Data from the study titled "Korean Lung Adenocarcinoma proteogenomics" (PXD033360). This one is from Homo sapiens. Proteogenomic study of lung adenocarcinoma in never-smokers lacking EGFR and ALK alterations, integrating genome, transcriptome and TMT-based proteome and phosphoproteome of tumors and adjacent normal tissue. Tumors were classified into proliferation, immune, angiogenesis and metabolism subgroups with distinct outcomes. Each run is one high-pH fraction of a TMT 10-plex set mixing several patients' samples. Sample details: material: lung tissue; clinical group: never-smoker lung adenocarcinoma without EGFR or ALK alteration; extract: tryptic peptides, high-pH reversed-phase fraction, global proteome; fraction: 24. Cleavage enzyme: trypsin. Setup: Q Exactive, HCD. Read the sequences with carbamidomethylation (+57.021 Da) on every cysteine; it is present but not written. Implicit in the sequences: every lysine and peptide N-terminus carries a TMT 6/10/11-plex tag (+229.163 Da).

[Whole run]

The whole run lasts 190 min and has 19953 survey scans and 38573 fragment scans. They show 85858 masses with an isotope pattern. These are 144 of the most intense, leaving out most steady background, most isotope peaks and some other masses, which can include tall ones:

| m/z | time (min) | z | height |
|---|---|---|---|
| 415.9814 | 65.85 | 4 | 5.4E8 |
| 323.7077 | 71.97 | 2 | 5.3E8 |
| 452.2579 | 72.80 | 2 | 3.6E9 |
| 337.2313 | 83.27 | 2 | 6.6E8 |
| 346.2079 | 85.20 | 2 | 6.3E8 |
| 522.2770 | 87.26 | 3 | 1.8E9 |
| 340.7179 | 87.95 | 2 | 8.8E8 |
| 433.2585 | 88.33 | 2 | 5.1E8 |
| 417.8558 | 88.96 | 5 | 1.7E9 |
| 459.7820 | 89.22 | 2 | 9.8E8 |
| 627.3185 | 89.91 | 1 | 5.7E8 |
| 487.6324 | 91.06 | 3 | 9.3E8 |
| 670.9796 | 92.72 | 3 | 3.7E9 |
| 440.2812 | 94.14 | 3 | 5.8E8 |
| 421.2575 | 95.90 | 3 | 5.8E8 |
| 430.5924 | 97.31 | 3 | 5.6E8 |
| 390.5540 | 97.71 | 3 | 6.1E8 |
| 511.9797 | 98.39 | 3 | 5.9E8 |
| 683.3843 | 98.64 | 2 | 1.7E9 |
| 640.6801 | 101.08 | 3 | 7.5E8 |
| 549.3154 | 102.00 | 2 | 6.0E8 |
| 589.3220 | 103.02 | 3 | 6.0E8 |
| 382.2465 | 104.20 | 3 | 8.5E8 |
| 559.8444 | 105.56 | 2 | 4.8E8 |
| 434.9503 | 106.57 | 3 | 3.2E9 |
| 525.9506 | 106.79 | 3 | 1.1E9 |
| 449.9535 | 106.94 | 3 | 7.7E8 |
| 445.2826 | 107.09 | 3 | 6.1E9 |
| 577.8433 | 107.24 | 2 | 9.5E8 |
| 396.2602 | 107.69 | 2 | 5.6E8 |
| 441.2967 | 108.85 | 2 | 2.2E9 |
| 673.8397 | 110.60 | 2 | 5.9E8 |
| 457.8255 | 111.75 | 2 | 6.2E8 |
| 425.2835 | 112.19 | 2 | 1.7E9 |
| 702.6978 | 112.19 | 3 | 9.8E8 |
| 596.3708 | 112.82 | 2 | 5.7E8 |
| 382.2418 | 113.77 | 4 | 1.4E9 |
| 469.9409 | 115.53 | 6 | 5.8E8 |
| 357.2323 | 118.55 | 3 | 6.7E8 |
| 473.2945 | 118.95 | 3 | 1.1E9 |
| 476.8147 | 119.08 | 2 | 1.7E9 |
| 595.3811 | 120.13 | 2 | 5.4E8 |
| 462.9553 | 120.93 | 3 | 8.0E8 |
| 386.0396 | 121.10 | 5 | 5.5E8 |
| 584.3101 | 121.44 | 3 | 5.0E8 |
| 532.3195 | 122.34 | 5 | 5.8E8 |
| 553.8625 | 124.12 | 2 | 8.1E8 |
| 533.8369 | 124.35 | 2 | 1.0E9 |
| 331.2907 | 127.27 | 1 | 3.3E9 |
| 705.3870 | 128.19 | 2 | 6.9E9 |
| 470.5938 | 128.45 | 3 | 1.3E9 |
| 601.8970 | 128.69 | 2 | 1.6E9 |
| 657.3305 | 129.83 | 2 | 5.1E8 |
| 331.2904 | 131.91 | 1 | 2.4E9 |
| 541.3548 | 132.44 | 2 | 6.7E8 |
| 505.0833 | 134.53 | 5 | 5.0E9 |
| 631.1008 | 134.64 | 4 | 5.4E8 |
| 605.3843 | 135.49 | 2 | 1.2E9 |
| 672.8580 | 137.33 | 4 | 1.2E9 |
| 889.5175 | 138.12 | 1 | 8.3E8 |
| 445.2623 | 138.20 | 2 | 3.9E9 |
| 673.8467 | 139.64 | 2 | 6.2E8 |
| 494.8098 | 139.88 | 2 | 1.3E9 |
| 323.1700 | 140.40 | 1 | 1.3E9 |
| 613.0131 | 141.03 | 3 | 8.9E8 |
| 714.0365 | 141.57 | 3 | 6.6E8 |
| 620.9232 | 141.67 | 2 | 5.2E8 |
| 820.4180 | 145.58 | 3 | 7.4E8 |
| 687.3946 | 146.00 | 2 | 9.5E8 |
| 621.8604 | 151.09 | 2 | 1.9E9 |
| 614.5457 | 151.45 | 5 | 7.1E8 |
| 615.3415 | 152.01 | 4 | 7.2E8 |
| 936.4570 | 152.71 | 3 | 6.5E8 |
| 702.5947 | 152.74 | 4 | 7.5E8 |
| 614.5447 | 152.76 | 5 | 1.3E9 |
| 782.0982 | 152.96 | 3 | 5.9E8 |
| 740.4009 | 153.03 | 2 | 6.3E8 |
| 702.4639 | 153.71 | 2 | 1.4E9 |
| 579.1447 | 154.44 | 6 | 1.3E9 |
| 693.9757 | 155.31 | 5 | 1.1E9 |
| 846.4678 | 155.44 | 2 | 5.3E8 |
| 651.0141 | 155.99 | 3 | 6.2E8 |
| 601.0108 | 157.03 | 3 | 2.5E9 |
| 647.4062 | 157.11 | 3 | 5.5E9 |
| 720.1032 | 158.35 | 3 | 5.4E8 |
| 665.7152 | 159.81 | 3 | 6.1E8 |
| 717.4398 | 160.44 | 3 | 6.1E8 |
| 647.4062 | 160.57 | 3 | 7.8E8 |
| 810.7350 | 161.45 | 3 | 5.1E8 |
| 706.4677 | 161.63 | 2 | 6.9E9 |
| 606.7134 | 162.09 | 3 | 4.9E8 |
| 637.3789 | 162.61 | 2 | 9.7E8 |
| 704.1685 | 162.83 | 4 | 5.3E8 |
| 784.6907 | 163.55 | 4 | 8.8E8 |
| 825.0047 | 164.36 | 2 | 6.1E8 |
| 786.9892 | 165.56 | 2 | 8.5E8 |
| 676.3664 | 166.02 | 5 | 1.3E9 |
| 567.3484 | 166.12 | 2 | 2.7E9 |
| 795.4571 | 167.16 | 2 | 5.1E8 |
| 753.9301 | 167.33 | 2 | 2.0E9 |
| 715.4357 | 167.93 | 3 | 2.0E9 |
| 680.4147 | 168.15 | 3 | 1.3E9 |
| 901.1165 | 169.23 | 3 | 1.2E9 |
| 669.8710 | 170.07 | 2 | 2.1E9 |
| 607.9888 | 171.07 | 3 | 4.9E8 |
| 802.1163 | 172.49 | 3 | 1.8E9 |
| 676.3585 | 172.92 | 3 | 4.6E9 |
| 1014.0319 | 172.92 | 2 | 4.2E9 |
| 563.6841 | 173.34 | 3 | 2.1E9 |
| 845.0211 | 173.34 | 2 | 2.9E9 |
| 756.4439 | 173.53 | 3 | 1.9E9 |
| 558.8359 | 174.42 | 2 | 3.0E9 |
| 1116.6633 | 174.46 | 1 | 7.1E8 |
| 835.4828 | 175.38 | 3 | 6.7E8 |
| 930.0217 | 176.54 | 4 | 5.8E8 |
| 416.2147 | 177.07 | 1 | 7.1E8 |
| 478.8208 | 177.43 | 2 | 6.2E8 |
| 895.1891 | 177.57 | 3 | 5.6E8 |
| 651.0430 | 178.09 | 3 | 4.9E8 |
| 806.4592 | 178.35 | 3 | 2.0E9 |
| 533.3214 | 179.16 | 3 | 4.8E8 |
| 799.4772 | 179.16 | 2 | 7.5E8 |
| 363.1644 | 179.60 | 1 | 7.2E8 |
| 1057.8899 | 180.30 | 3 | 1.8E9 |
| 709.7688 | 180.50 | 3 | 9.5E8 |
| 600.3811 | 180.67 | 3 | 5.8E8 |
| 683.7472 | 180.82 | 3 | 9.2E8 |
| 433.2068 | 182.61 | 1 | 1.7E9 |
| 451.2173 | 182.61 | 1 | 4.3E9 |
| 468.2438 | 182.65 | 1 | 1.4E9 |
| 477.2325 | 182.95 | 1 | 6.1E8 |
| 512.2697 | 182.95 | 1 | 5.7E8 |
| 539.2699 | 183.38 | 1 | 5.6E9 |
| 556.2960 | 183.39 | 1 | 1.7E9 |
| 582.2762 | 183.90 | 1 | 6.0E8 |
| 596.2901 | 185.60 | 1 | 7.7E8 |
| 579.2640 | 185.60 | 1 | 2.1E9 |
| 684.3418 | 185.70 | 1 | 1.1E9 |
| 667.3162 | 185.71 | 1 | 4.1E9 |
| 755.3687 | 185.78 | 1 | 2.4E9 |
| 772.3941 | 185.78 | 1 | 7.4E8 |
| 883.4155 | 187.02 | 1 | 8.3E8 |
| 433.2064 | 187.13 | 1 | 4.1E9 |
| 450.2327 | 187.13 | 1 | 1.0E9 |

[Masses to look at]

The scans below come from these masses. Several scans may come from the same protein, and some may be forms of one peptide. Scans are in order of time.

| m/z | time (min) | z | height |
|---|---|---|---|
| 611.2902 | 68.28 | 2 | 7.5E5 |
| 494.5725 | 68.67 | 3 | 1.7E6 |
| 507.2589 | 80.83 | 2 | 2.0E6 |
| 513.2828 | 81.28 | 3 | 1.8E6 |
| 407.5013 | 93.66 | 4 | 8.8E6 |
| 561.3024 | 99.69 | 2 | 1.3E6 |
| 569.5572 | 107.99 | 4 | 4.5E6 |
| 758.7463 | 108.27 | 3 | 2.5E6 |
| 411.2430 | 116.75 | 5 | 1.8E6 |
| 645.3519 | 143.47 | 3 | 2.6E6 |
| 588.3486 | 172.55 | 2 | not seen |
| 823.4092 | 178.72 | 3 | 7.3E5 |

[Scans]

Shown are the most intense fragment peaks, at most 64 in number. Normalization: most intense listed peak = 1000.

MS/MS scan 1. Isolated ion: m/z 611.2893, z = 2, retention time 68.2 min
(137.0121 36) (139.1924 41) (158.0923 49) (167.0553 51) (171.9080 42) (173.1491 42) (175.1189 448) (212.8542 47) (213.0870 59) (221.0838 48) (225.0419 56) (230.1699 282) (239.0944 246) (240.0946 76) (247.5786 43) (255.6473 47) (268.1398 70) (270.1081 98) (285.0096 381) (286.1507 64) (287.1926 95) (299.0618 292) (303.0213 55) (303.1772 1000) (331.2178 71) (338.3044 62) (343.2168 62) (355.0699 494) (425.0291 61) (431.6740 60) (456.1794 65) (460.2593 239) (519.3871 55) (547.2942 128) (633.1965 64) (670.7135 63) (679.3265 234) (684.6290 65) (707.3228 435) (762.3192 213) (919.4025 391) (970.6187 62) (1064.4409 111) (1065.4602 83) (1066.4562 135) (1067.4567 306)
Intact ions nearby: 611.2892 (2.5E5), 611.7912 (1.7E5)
What it could be:
1) TESCPDGAR (secure, 98%)
Protein: Papilin (PAPLN, O95428)
Assignments: 303.1772 [y3] | 175.1189 [y1] | 707.3228 [b4] | 919.4025 [b6] | 230.1699 [tag ion] | 460.2593 [b2] | 679.3265 [a4] | 762.3192 [y7] | 547.2942 [b3] | 270.1081 [int(PDG)] | 331.2178 [b1] | 286.1507 [y3-NH3] | 213.0870 [int(PD)] | 158.0923 [y1-NH3]

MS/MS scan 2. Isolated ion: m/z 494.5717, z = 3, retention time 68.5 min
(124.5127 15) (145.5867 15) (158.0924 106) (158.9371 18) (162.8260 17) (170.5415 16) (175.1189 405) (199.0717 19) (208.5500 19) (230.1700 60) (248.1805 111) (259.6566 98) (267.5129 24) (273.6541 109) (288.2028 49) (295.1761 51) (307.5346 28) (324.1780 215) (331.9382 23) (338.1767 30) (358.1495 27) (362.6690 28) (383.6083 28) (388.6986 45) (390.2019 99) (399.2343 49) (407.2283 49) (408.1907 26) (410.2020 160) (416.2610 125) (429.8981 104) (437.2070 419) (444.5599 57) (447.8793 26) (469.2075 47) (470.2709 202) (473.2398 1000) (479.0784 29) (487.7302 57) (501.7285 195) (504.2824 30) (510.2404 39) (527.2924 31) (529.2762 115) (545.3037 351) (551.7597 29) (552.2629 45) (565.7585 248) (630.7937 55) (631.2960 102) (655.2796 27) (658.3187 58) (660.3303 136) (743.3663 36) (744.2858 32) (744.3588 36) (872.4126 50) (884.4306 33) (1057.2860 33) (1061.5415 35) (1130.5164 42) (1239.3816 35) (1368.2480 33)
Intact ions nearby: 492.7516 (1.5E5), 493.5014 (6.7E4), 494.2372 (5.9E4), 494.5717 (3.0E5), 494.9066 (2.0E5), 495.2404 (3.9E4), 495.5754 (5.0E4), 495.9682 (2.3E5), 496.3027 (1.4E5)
What it could be:
1) CREM[Oxidation]DEQIR (secure, 99%)
Protein: Isoform 2 of Tropomyosin alpha-3 chain (TPM3, P06753-2) (or a close relative)
Assignments: 473.2398 [prec-CH4SO(3+)] | 175.1189 [y1] | 545.3037 [y4] | 660.3303 [y5] | 416.2610 [y3] | 529.2762 [b2-NH3] | 273.6541 [b2(2+)] | 158.0924 [y1-NH3] | 390.2019 [b1] | 230.1700 [tag ion] | 658.3187 [b3-NH3] | 872.4126 [y7-CH4SO] | 399.2343 [y3-NH3] | 288.2028 [y2] | 469.2075 [b5(2+)] | 1130.5164 [b7-CH4SO] | 743.3663 [y6-CH4SO] | 527.2924 [y4-H2O] | 338.1767 [b3(2+)]

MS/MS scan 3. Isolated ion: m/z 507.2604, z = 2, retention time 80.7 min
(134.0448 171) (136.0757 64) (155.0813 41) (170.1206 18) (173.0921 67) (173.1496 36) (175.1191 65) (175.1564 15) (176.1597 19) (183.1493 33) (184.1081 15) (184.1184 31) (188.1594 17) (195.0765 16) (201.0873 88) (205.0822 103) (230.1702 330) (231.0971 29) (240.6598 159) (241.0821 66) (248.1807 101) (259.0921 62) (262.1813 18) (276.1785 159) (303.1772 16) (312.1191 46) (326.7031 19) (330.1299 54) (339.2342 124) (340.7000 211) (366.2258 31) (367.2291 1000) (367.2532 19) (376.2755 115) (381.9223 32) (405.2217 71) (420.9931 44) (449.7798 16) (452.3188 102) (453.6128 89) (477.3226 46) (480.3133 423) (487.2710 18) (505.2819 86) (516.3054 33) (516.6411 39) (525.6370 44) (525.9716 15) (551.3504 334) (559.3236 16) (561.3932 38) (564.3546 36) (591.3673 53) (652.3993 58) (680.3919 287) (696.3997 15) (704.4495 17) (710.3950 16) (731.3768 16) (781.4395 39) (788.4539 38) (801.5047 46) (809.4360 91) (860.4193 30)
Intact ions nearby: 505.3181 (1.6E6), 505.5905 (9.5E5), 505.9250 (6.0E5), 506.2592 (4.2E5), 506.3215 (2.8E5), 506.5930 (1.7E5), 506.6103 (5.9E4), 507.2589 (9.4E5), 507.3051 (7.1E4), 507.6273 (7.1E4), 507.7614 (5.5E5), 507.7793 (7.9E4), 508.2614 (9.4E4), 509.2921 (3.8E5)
What it could be:
1) HIAEEAD (secure, 98%)
Protein: Isoform 2 of Tropomyosin alpha-3 chain (TPM3, P06753-2) (or a close relative)
Assignments: 367.2291 [b1] | 480.3133 [b2] | 551.3504 [b3] | 230.1702 [tag ion] | 680.3919 [b4] | 340.7000 [b4(2+)] | 134.0448 [y1] | 339.2342 [a1] | 205.0822 [y2] | 452.3188 [a2] | 809.4360 [b5] | 201.0873 [int(AE)] | 405.2217 [b5(2+)] | 173.0921 [int(AE-CO)] | 241.0821 [int(EE-H2O)] | 259.0921 [int(EE)] | 652.3993 [a4] | 330.1299 [int(AEE)] | 312.1191 [int(AEE-H2O)] | 781.4395 [a5] | 231.0971 [int(EE-CO)]

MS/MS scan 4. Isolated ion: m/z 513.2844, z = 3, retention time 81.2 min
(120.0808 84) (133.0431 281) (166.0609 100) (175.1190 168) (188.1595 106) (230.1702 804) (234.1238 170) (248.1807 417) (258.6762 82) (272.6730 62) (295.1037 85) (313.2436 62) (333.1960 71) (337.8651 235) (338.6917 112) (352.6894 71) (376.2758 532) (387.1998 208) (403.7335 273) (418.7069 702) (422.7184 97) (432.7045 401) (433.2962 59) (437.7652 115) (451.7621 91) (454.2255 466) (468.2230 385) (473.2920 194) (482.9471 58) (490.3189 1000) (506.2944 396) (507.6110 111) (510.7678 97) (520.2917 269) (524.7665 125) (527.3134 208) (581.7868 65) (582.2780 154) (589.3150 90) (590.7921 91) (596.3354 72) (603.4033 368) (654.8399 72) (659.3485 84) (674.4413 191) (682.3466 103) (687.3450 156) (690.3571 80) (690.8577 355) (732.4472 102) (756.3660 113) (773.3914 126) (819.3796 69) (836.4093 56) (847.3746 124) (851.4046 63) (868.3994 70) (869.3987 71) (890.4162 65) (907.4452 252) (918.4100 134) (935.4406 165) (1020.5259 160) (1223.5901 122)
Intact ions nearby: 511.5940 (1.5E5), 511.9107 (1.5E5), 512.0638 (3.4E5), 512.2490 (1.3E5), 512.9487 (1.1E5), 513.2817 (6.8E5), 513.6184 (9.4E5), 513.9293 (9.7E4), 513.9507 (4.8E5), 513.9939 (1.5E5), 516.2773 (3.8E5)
What it could be:
1) RGTCCAINK (secure, 99%)
Protein: Protein FAM98C (FAM98C, Q17RN3)
Assignments: 490.3189 [y2] | 230.1702 [tag ion] | 376.2758 [y1] | 432.7045 [b5(2+)] | 468.2230 [b6(2+)] | 603.4033 [y3] | 133.0431 [imm(C(cam))] | 907.4452 [a6] | 527.3134 [b3-NH3] | 473.2920 [y2-NH3] | 674.4413 [y4] | 935.4406 [b6] | 687.3450 [b4-NH3] | 918.4100 [b6-NH3] | 524.7665 [b7(2+)] | 847.3746 [b5-NH3] | 507.6110 [prec-NH3(3+)] | 352.6894 [b4(2+)] | 581.7868 [b8(2+)] | 272.6730 [b3(2+)]

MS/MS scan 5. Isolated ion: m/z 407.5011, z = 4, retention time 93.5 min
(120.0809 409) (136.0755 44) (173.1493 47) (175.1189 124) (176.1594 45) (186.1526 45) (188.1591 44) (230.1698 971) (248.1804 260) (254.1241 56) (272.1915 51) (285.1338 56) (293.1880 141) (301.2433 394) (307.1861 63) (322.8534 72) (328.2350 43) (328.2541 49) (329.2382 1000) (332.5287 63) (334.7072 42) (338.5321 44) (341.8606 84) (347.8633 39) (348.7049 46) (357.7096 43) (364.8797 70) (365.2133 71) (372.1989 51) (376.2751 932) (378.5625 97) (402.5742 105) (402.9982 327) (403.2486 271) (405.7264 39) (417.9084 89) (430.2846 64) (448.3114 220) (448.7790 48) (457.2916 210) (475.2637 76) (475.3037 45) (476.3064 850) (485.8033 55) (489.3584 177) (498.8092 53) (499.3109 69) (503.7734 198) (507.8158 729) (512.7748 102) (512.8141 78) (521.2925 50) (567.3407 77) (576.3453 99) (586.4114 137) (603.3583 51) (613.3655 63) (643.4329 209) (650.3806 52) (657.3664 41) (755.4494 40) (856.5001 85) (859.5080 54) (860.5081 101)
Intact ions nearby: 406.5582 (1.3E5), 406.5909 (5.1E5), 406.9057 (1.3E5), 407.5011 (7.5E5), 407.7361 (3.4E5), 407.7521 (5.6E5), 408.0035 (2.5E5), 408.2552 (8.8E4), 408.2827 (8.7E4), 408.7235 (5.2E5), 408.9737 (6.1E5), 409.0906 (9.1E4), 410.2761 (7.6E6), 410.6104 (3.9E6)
What it could be:
1) VFHTNRGPIK (secure, 99%)
Protein: GTP-binding nuclear protein Ran (RAN, P62826)
Assignments: 329.2382 [b1] | 230.1698 [tag ion] | 376.2751 [y1] | 476.3064 [b2] | 507.8158 [y7(2+)] | 120.0809 [imm(F)] | 301.2433 [a1] | 402.9982 [prec-H2O(4+)] | 403.2486 [prec-NH3(4+)] | 448.3114 [a2] | 457.2916 [y6(2+)] | 643.4329 [y4] | 489.3584 [y2] | 586.4114 [y3] | 512.7748 [b7-NH3(2+)] | 576.3453 [y8(2+)] | 417.9084 [b9(3+)] | 567.3407 [y8-H2O(2+)] | 307.1861 [b3(2+)] | 613.3655 [b3] | 285.1338 [int(FH)] | 498.8092 [y7-H2O(2+)] | 372.1989 [int(TNR)] | 521.2925 [b7(2+)] | 448.7790 [y6-NH3(2+)] | 348.7049 [b4-H2O(2+)] | 357.7096 [b4(2+)] | 405.7264 [b5-H2O(2+)] | 347.8633 [b7(3+)]

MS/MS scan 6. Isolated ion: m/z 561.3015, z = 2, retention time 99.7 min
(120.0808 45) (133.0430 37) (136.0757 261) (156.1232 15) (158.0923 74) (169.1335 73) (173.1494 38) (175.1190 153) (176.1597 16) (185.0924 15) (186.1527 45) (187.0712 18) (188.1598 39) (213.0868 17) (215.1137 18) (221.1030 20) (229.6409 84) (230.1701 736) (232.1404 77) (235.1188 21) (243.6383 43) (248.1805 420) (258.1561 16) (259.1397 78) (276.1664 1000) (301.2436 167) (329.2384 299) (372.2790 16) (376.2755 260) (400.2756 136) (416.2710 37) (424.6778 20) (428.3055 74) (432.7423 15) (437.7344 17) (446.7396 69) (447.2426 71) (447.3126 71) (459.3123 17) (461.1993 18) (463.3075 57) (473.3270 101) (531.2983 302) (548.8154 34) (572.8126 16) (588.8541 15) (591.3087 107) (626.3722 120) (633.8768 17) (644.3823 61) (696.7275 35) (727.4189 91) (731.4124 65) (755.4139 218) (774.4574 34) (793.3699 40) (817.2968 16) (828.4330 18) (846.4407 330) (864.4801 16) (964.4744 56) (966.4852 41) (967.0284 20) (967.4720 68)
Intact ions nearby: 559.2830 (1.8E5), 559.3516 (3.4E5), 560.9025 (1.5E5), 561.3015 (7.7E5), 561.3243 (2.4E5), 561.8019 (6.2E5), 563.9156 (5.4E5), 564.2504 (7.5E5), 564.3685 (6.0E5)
What it could be:
1) VSDLSDTR (secure, 99%)
Protein: RB1-inducible coiled-coil protein 1 (RB1CC1, Q8TDY2)
Assignments: 276.1664 [y2] | 230.1701 [tag ion] | 846.4407 [b6] | 531.2983 [b3] | 329.2384 [b1] | 301.2436 [a1] | 175.1190 [y1] | 626.3722 [b4-H2O] | 591.3087 [y5] | 259.1397 [y2-NH3] | 158.0923 [y1-NH3] | 731.4124 [b5] | 644.3823 [b4] | 793.3699 [y7] | 416.2710 [b2] | 828.4330 [b6-H2O] | 461.1993 [y4-NH3] | 258.1561 [y2-H2O]

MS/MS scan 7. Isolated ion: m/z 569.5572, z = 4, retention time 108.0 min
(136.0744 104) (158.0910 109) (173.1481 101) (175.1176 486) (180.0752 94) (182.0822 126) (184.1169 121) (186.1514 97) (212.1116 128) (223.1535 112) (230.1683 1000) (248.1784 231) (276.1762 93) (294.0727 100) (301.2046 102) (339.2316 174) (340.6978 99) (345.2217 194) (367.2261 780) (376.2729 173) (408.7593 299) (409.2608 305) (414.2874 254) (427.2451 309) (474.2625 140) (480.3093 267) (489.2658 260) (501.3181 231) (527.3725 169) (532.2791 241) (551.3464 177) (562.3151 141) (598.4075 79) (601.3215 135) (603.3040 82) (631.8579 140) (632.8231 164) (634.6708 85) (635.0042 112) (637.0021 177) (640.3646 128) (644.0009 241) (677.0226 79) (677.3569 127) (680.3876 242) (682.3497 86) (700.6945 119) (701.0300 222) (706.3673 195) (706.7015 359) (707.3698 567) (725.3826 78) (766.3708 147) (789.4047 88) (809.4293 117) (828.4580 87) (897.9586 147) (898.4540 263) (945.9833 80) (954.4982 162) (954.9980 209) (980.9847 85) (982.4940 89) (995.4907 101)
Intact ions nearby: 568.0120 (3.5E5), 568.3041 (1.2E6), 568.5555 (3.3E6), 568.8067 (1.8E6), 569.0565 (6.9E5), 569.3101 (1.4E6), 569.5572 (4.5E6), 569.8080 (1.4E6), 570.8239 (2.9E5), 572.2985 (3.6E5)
Compared with scan 3, this peptide measures about 1261.69 Da heavier. Recurring here: that scan's b1, b2, b3, b4, b4(2+) and b5.
What it could be:
1) HIAEEADR[Deamidated]KYEEVAR (favoured, 80%)
2) HIAEEADRKYEEVAR selected as M+1 (outside chance, 5%)
Deamidation and a 13C precursor both add about 1 Da.
Protein: Isoform 2 of Tropomyosin alpha-3 chain (TPM3, P06753-2) (or a close relative)
Assignments (best match): 230.1683 [tag ion] | 367.2261 [b1] | 175.1176 [y1] | 480.3093 [b2] | 898.4540 [y13(2+)] | 680.3876 [b4] | 701.0300 [b14(3+)] | 954.9980 [y14(2+)] | 345.2217 [y3] | 551.3464 [b3] | 339.2316 [a1] | 766.3708 [y6] | 562.3151 [y7(2+)] | 474.2625 [y4] | 631.8579 [y8-H2O(2+)] | 601.3215 [b11(3+)] | 677.3569 [b13(3+)] | 184.1169 [b1(2+)] | 809.4293 [b5] | 158.0910 [y1-NH3] | 136.0744 [imm(Y)] | 995.4907 [b7] | 340.6978 [b4(2+)] | 276.1762 [b3(2+)] | 789.4047 [y11-H2O(2+)] | 603.3040 [y5] | 945.9833 [y14-H2O(2+)]

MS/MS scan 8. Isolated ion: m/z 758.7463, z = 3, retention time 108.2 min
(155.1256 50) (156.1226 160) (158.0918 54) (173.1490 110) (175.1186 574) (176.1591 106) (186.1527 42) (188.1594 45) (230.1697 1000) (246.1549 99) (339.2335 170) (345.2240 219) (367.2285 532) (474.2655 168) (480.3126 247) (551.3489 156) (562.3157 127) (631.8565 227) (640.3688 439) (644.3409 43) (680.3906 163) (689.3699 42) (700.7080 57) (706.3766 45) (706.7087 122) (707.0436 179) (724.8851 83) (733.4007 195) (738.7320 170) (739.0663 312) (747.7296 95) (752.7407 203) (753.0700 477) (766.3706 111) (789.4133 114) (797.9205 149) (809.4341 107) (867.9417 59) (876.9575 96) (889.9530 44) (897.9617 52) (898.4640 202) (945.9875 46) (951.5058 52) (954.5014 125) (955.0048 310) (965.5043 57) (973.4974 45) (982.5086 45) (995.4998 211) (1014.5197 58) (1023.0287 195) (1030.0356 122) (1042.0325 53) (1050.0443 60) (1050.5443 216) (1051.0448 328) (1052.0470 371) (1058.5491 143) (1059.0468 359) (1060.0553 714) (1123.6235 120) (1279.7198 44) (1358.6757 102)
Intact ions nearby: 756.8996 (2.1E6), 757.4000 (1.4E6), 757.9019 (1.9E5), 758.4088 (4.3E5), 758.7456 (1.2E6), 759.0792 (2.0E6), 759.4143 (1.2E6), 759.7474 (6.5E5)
Compared with scan 3, the neutral mass is about 1260.71 Da heavier. Recurring here: that scan's b1, b2, b3, b4 and b5.
What it could be:
1) HIAEEADRKYEEVAR (secure, 99%)
Protein: Isoform 2 of Tropomyosin alpha-3 chain (TPM3, P06753-2) (or a close relative)
Assignments: 230.1697 [tag ion] | 175.1186 [y1] | 367.2285 [b1] | 753.0700 [prec-NH3(3+)] | 640.3688 [y8(2+)] | 480.3126 [b2] | 631.8565 [y8-NH3(2+)] | 345.2240 [y3] | 995.4998 [b7] | 752.7407 [prec-H2O(3+)] | 733.4007 [y10(2+)] | 339.2335 [a1] | 474.2655 [y4] | 680.3906 [b4] | 551.3489 [b3] | 797.9205 [y11(2+)] | 562.3157 [y7(2+)] | 954.5014 [y14(2+)] | 1123.6235 [y7] | 789.4133 [y11-NH3(2+)] | 766.3706 [y6] | 809.4341 [b5] | 246.1549 [y2] | 724.8851 [y10-NH3(2+)] | 965.5043 [b12(2+)] | 158.0918 [y1-NH3] | 1042.0325 [b14-NH3(2+)] | 897.9617 [y13(2+)] | 945.9875 [y14-NH3(2+)] | 1279.7198 [y8] | 689.3699 [y9-NH3(2+)]

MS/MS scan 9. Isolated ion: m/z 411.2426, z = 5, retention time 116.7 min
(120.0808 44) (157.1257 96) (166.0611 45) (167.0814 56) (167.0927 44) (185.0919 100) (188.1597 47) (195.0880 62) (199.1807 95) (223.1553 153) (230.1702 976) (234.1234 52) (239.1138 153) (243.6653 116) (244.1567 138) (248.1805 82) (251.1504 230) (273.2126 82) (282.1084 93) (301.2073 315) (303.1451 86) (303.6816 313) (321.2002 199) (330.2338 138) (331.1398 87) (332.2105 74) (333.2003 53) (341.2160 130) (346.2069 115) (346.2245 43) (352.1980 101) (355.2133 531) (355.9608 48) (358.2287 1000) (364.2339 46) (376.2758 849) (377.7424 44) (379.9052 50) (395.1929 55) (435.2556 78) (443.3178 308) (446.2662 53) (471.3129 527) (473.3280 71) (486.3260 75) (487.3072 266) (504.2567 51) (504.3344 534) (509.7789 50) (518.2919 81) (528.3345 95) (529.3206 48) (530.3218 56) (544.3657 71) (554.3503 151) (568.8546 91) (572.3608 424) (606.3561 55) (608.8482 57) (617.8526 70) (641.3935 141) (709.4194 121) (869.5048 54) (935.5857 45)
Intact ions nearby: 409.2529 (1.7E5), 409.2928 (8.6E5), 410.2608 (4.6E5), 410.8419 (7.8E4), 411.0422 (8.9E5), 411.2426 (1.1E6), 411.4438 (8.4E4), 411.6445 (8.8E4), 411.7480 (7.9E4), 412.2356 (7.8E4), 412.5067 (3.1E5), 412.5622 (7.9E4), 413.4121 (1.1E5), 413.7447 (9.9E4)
What it could be:
1) AGLTHIITM[Oxidation]DLHQK (uncertain, 50%)
2) AGLTHLITM[Oxidation]DLHQK (outside chance, 35%)
I/L variants: identical fragment masses.
Protein: Phosphoribosyl pyrophosphate synthase-associated protein 1 (PRPSAP1, Q14558) (or a close relative)
Assignments (best match): 358.2287 [b2] | 230.1702 [tag ion] | 376.2758 [y1] | 504.3344 [y2] | 355.2133 [b5(2+)] | 471.3129 [b3] | 572.3608 [b4] | 301.2073 [b1] | 443.3178 [a3] | 487.3072 [y2-NH3] | 251.1504 [int(HI)] | 321.2002 [y3(2+)] | 223.1553 [int(HI-CO)] | 239.1138 [int(TH)] | 554.3503 [b4-H2O] | 641.3935 [y3] | 330.2338 [a2] | 244.1567 [y2-NH3(2+)] | 709.4194 [b5] | 346.2069 [b5-H2O(2+)] | 352.1980 [int(LTH)] | 273.2126 [a1] | 435.2556 [y5(2+)] | 486.3260 [y2-H2O] | 544.3657 [a4] | 869.5048 [y5] | 364.2339 [int(HII)] | 935.5857 [b7] | 377.7424 [y4(2+)]

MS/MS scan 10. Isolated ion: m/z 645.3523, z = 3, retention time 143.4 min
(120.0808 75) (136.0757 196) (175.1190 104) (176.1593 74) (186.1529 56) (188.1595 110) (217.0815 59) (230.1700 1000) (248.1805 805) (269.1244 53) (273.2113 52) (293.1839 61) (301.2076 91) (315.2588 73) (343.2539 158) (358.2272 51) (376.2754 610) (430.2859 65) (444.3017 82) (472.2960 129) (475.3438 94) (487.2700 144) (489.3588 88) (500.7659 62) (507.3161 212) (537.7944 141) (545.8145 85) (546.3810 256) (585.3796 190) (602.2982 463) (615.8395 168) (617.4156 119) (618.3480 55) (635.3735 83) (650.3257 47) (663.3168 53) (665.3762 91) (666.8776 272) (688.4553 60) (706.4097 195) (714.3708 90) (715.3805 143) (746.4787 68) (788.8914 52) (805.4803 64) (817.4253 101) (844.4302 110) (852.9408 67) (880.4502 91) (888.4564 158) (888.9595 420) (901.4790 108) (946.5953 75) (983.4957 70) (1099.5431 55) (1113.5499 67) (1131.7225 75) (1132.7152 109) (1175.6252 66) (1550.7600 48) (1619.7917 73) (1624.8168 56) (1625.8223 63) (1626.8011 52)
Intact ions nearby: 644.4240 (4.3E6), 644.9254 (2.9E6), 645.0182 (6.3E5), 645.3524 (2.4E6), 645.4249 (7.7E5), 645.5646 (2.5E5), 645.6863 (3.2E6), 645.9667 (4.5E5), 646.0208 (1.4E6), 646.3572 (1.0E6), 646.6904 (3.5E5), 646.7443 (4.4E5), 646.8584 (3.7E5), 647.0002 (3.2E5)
What it could be:
1) AGEDLEREVAQMK (secure, 99%)
Protein: UPF0449 protein C19orf25 (C19orf25, Q9UFG5)
Assignments: 230.1700 [tag ion] | 376.2754 [y1] | 602.2982 [b4] | 666.8776 [y9(2+)] | 507.3161 [y2] | 706.4097 [y4] | 487.2700 [b3] | 715.3805 [b5] | 844.4302 [b6] | 817.4253 [y12(2+)] | 301.2076 [b1] | 714.3708 [b11(2+)] | 545.8145 [y7(2+)] | 635.3735 [y3] | 983.4957 [b7-NH3] | 805.4803 [y5] | 500.7659 [b7(2+)] | 618.3480 [y3-NH3] | 273.2113 [a1] | 358.2272 [b2]

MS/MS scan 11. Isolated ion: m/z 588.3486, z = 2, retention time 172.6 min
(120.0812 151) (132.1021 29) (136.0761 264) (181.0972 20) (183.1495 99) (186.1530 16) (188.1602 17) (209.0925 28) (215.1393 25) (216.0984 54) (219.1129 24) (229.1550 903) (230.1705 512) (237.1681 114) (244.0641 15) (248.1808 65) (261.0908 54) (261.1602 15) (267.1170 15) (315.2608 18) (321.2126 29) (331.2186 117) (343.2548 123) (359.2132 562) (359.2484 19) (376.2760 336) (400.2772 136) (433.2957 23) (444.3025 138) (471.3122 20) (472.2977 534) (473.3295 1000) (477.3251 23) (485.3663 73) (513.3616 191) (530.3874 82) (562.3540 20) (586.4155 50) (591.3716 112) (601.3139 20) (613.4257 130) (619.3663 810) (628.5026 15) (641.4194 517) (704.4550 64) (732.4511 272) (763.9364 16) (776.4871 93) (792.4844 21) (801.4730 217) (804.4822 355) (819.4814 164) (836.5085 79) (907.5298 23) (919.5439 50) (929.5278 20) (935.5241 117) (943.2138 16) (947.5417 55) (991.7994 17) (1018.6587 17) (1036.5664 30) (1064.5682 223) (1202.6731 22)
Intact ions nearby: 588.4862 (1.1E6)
What it could be:
1) EIFLSQPI (secure, 99%)
Protein: Serine/threonine-protein phosphatase PP1-beta catalytic subunit (PPP1CB, P62140) (or a close relative)
Assignments: 229.1550 [y2] | 619.3663 [b3] | 359.2132 [b1] | 472.2977 [b2] | 230.1705 [tag ion] | 732.4511 [b4] | 801.4730 [b5-H2O] | 819.4814 [b5] | 120.0812 [imm(F)] | 444.3025 [a2] | 331.2186 [a1] | 591.3716 [a3] | 704.4550 [a4] | 947.5417 [b6] | 216.0984 [int(SQ)] | 919.5439 [a6] | 132.1021 [y1] | 929.5278 [b6-H2O] | 261.1602 [int(IF)]

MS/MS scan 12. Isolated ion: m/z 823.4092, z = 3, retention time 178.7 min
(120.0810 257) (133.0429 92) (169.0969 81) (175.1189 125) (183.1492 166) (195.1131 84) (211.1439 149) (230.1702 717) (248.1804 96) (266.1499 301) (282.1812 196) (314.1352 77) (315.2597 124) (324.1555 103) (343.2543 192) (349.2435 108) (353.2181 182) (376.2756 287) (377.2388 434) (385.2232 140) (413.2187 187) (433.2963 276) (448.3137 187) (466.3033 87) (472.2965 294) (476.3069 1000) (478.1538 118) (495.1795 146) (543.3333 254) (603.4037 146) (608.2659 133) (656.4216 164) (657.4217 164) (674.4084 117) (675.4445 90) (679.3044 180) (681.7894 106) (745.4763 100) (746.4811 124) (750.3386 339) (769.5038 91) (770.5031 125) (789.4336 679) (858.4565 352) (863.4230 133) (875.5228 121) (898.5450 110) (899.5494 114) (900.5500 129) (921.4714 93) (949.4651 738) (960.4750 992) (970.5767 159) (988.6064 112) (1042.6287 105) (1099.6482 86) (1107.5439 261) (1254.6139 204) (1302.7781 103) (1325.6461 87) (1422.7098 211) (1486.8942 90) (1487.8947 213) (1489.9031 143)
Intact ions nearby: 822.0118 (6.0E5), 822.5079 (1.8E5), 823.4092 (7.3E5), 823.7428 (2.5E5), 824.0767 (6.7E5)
What it could be:
1) FVPTDCPPAFFPLAAICCR (secure, 99%)
Protein: LIM domain kinase 2 (LIMK2, P53671)
Assignments: 476.3069 [b2] | 960.4750 [y8] | 949.4651 [b6] | 230.1702 [tag ion] | 789.4336 [b5] | 377.2388 [b1] | 750.3386 [y6] | 266.1499 [int(PPA)] | 1107.5439 [y9] | 120.0810 [imm(F)] | 1422.7098 [y12] | 1254.6139 [y10] | 282.1812 [int(PLA)] | 413.2187 [int(PPAF)] | 448.3137 [a2] | 353.2181 [int(PLAA)] | 679.3044 [y5] | 183.1492 [int(PL-CO)] | 211.1439 [int(PL)] | 495.1795 [y3] | 863.4230 [y7] | 608.2659 [y4] | 175.1189 [y1] | 478.1538 [y3-NH3] | 674.4084 [b4] | 349.2435 [a1] | 921.4714 [a6] | 133.0429 [imm(C(cam))] | 1325.6461 [y11] | 466.3033 [int(PLAAI)] | 195.1131 [int(PP)] | 169.0969 [int(PA)] | 314.1352 [int(PTD)]

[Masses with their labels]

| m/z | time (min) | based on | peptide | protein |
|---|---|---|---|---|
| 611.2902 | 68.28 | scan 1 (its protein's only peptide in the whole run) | TESCPDGAR | PAPLN (rests on one peptide) |
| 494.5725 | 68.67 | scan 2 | CREM[Oxidation]DEQIR | TPM3 (or a close relative) |
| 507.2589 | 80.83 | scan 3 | HIAEEAD | TPM3 (or a close relative) |
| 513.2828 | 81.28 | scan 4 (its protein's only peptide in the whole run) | RGTCCAINK | FAM98C (rests on one peptide) |
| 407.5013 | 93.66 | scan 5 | VFHTNRGPIK | RAN |
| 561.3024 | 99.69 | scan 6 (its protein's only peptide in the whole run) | VSDLSDTR | RB1CC1 (rests on one peptide) |
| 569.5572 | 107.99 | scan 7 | HIAEEADR[Deamidated]KYEEVAR (uncertain) | TPM3 (or a close relative) |
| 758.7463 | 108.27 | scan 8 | HIAEEADRKYEEVAR | TPM3 (or a close relative) |
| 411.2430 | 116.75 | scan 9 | AGLTHIITM[Oxidation]DLHQK (I or L uncertain) | PRPSAP1 (or a close relative) |
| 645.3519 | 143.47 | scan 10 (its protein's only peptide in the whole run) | AGEDLEREVAQMK | C19orf25 (rests on one peptide) |
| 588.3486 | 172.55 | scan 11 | EIFLSQPI | PPP1CB (or a close relative) |
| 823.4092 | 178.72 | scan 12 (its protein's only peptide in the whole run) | FVPTDCPPAFFPLAAICCR | LIMK2 (rests on one peptide) |

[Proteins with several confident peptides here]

- Scans 2, 3, 7 and 8: 3 peptides of Isoform 2 of Tropomyosin alpha-3 chain (TPM3, P06753-2). These scans cover residues 117-131 and 154-162 of its 248 residues. Each could also come from a close relative.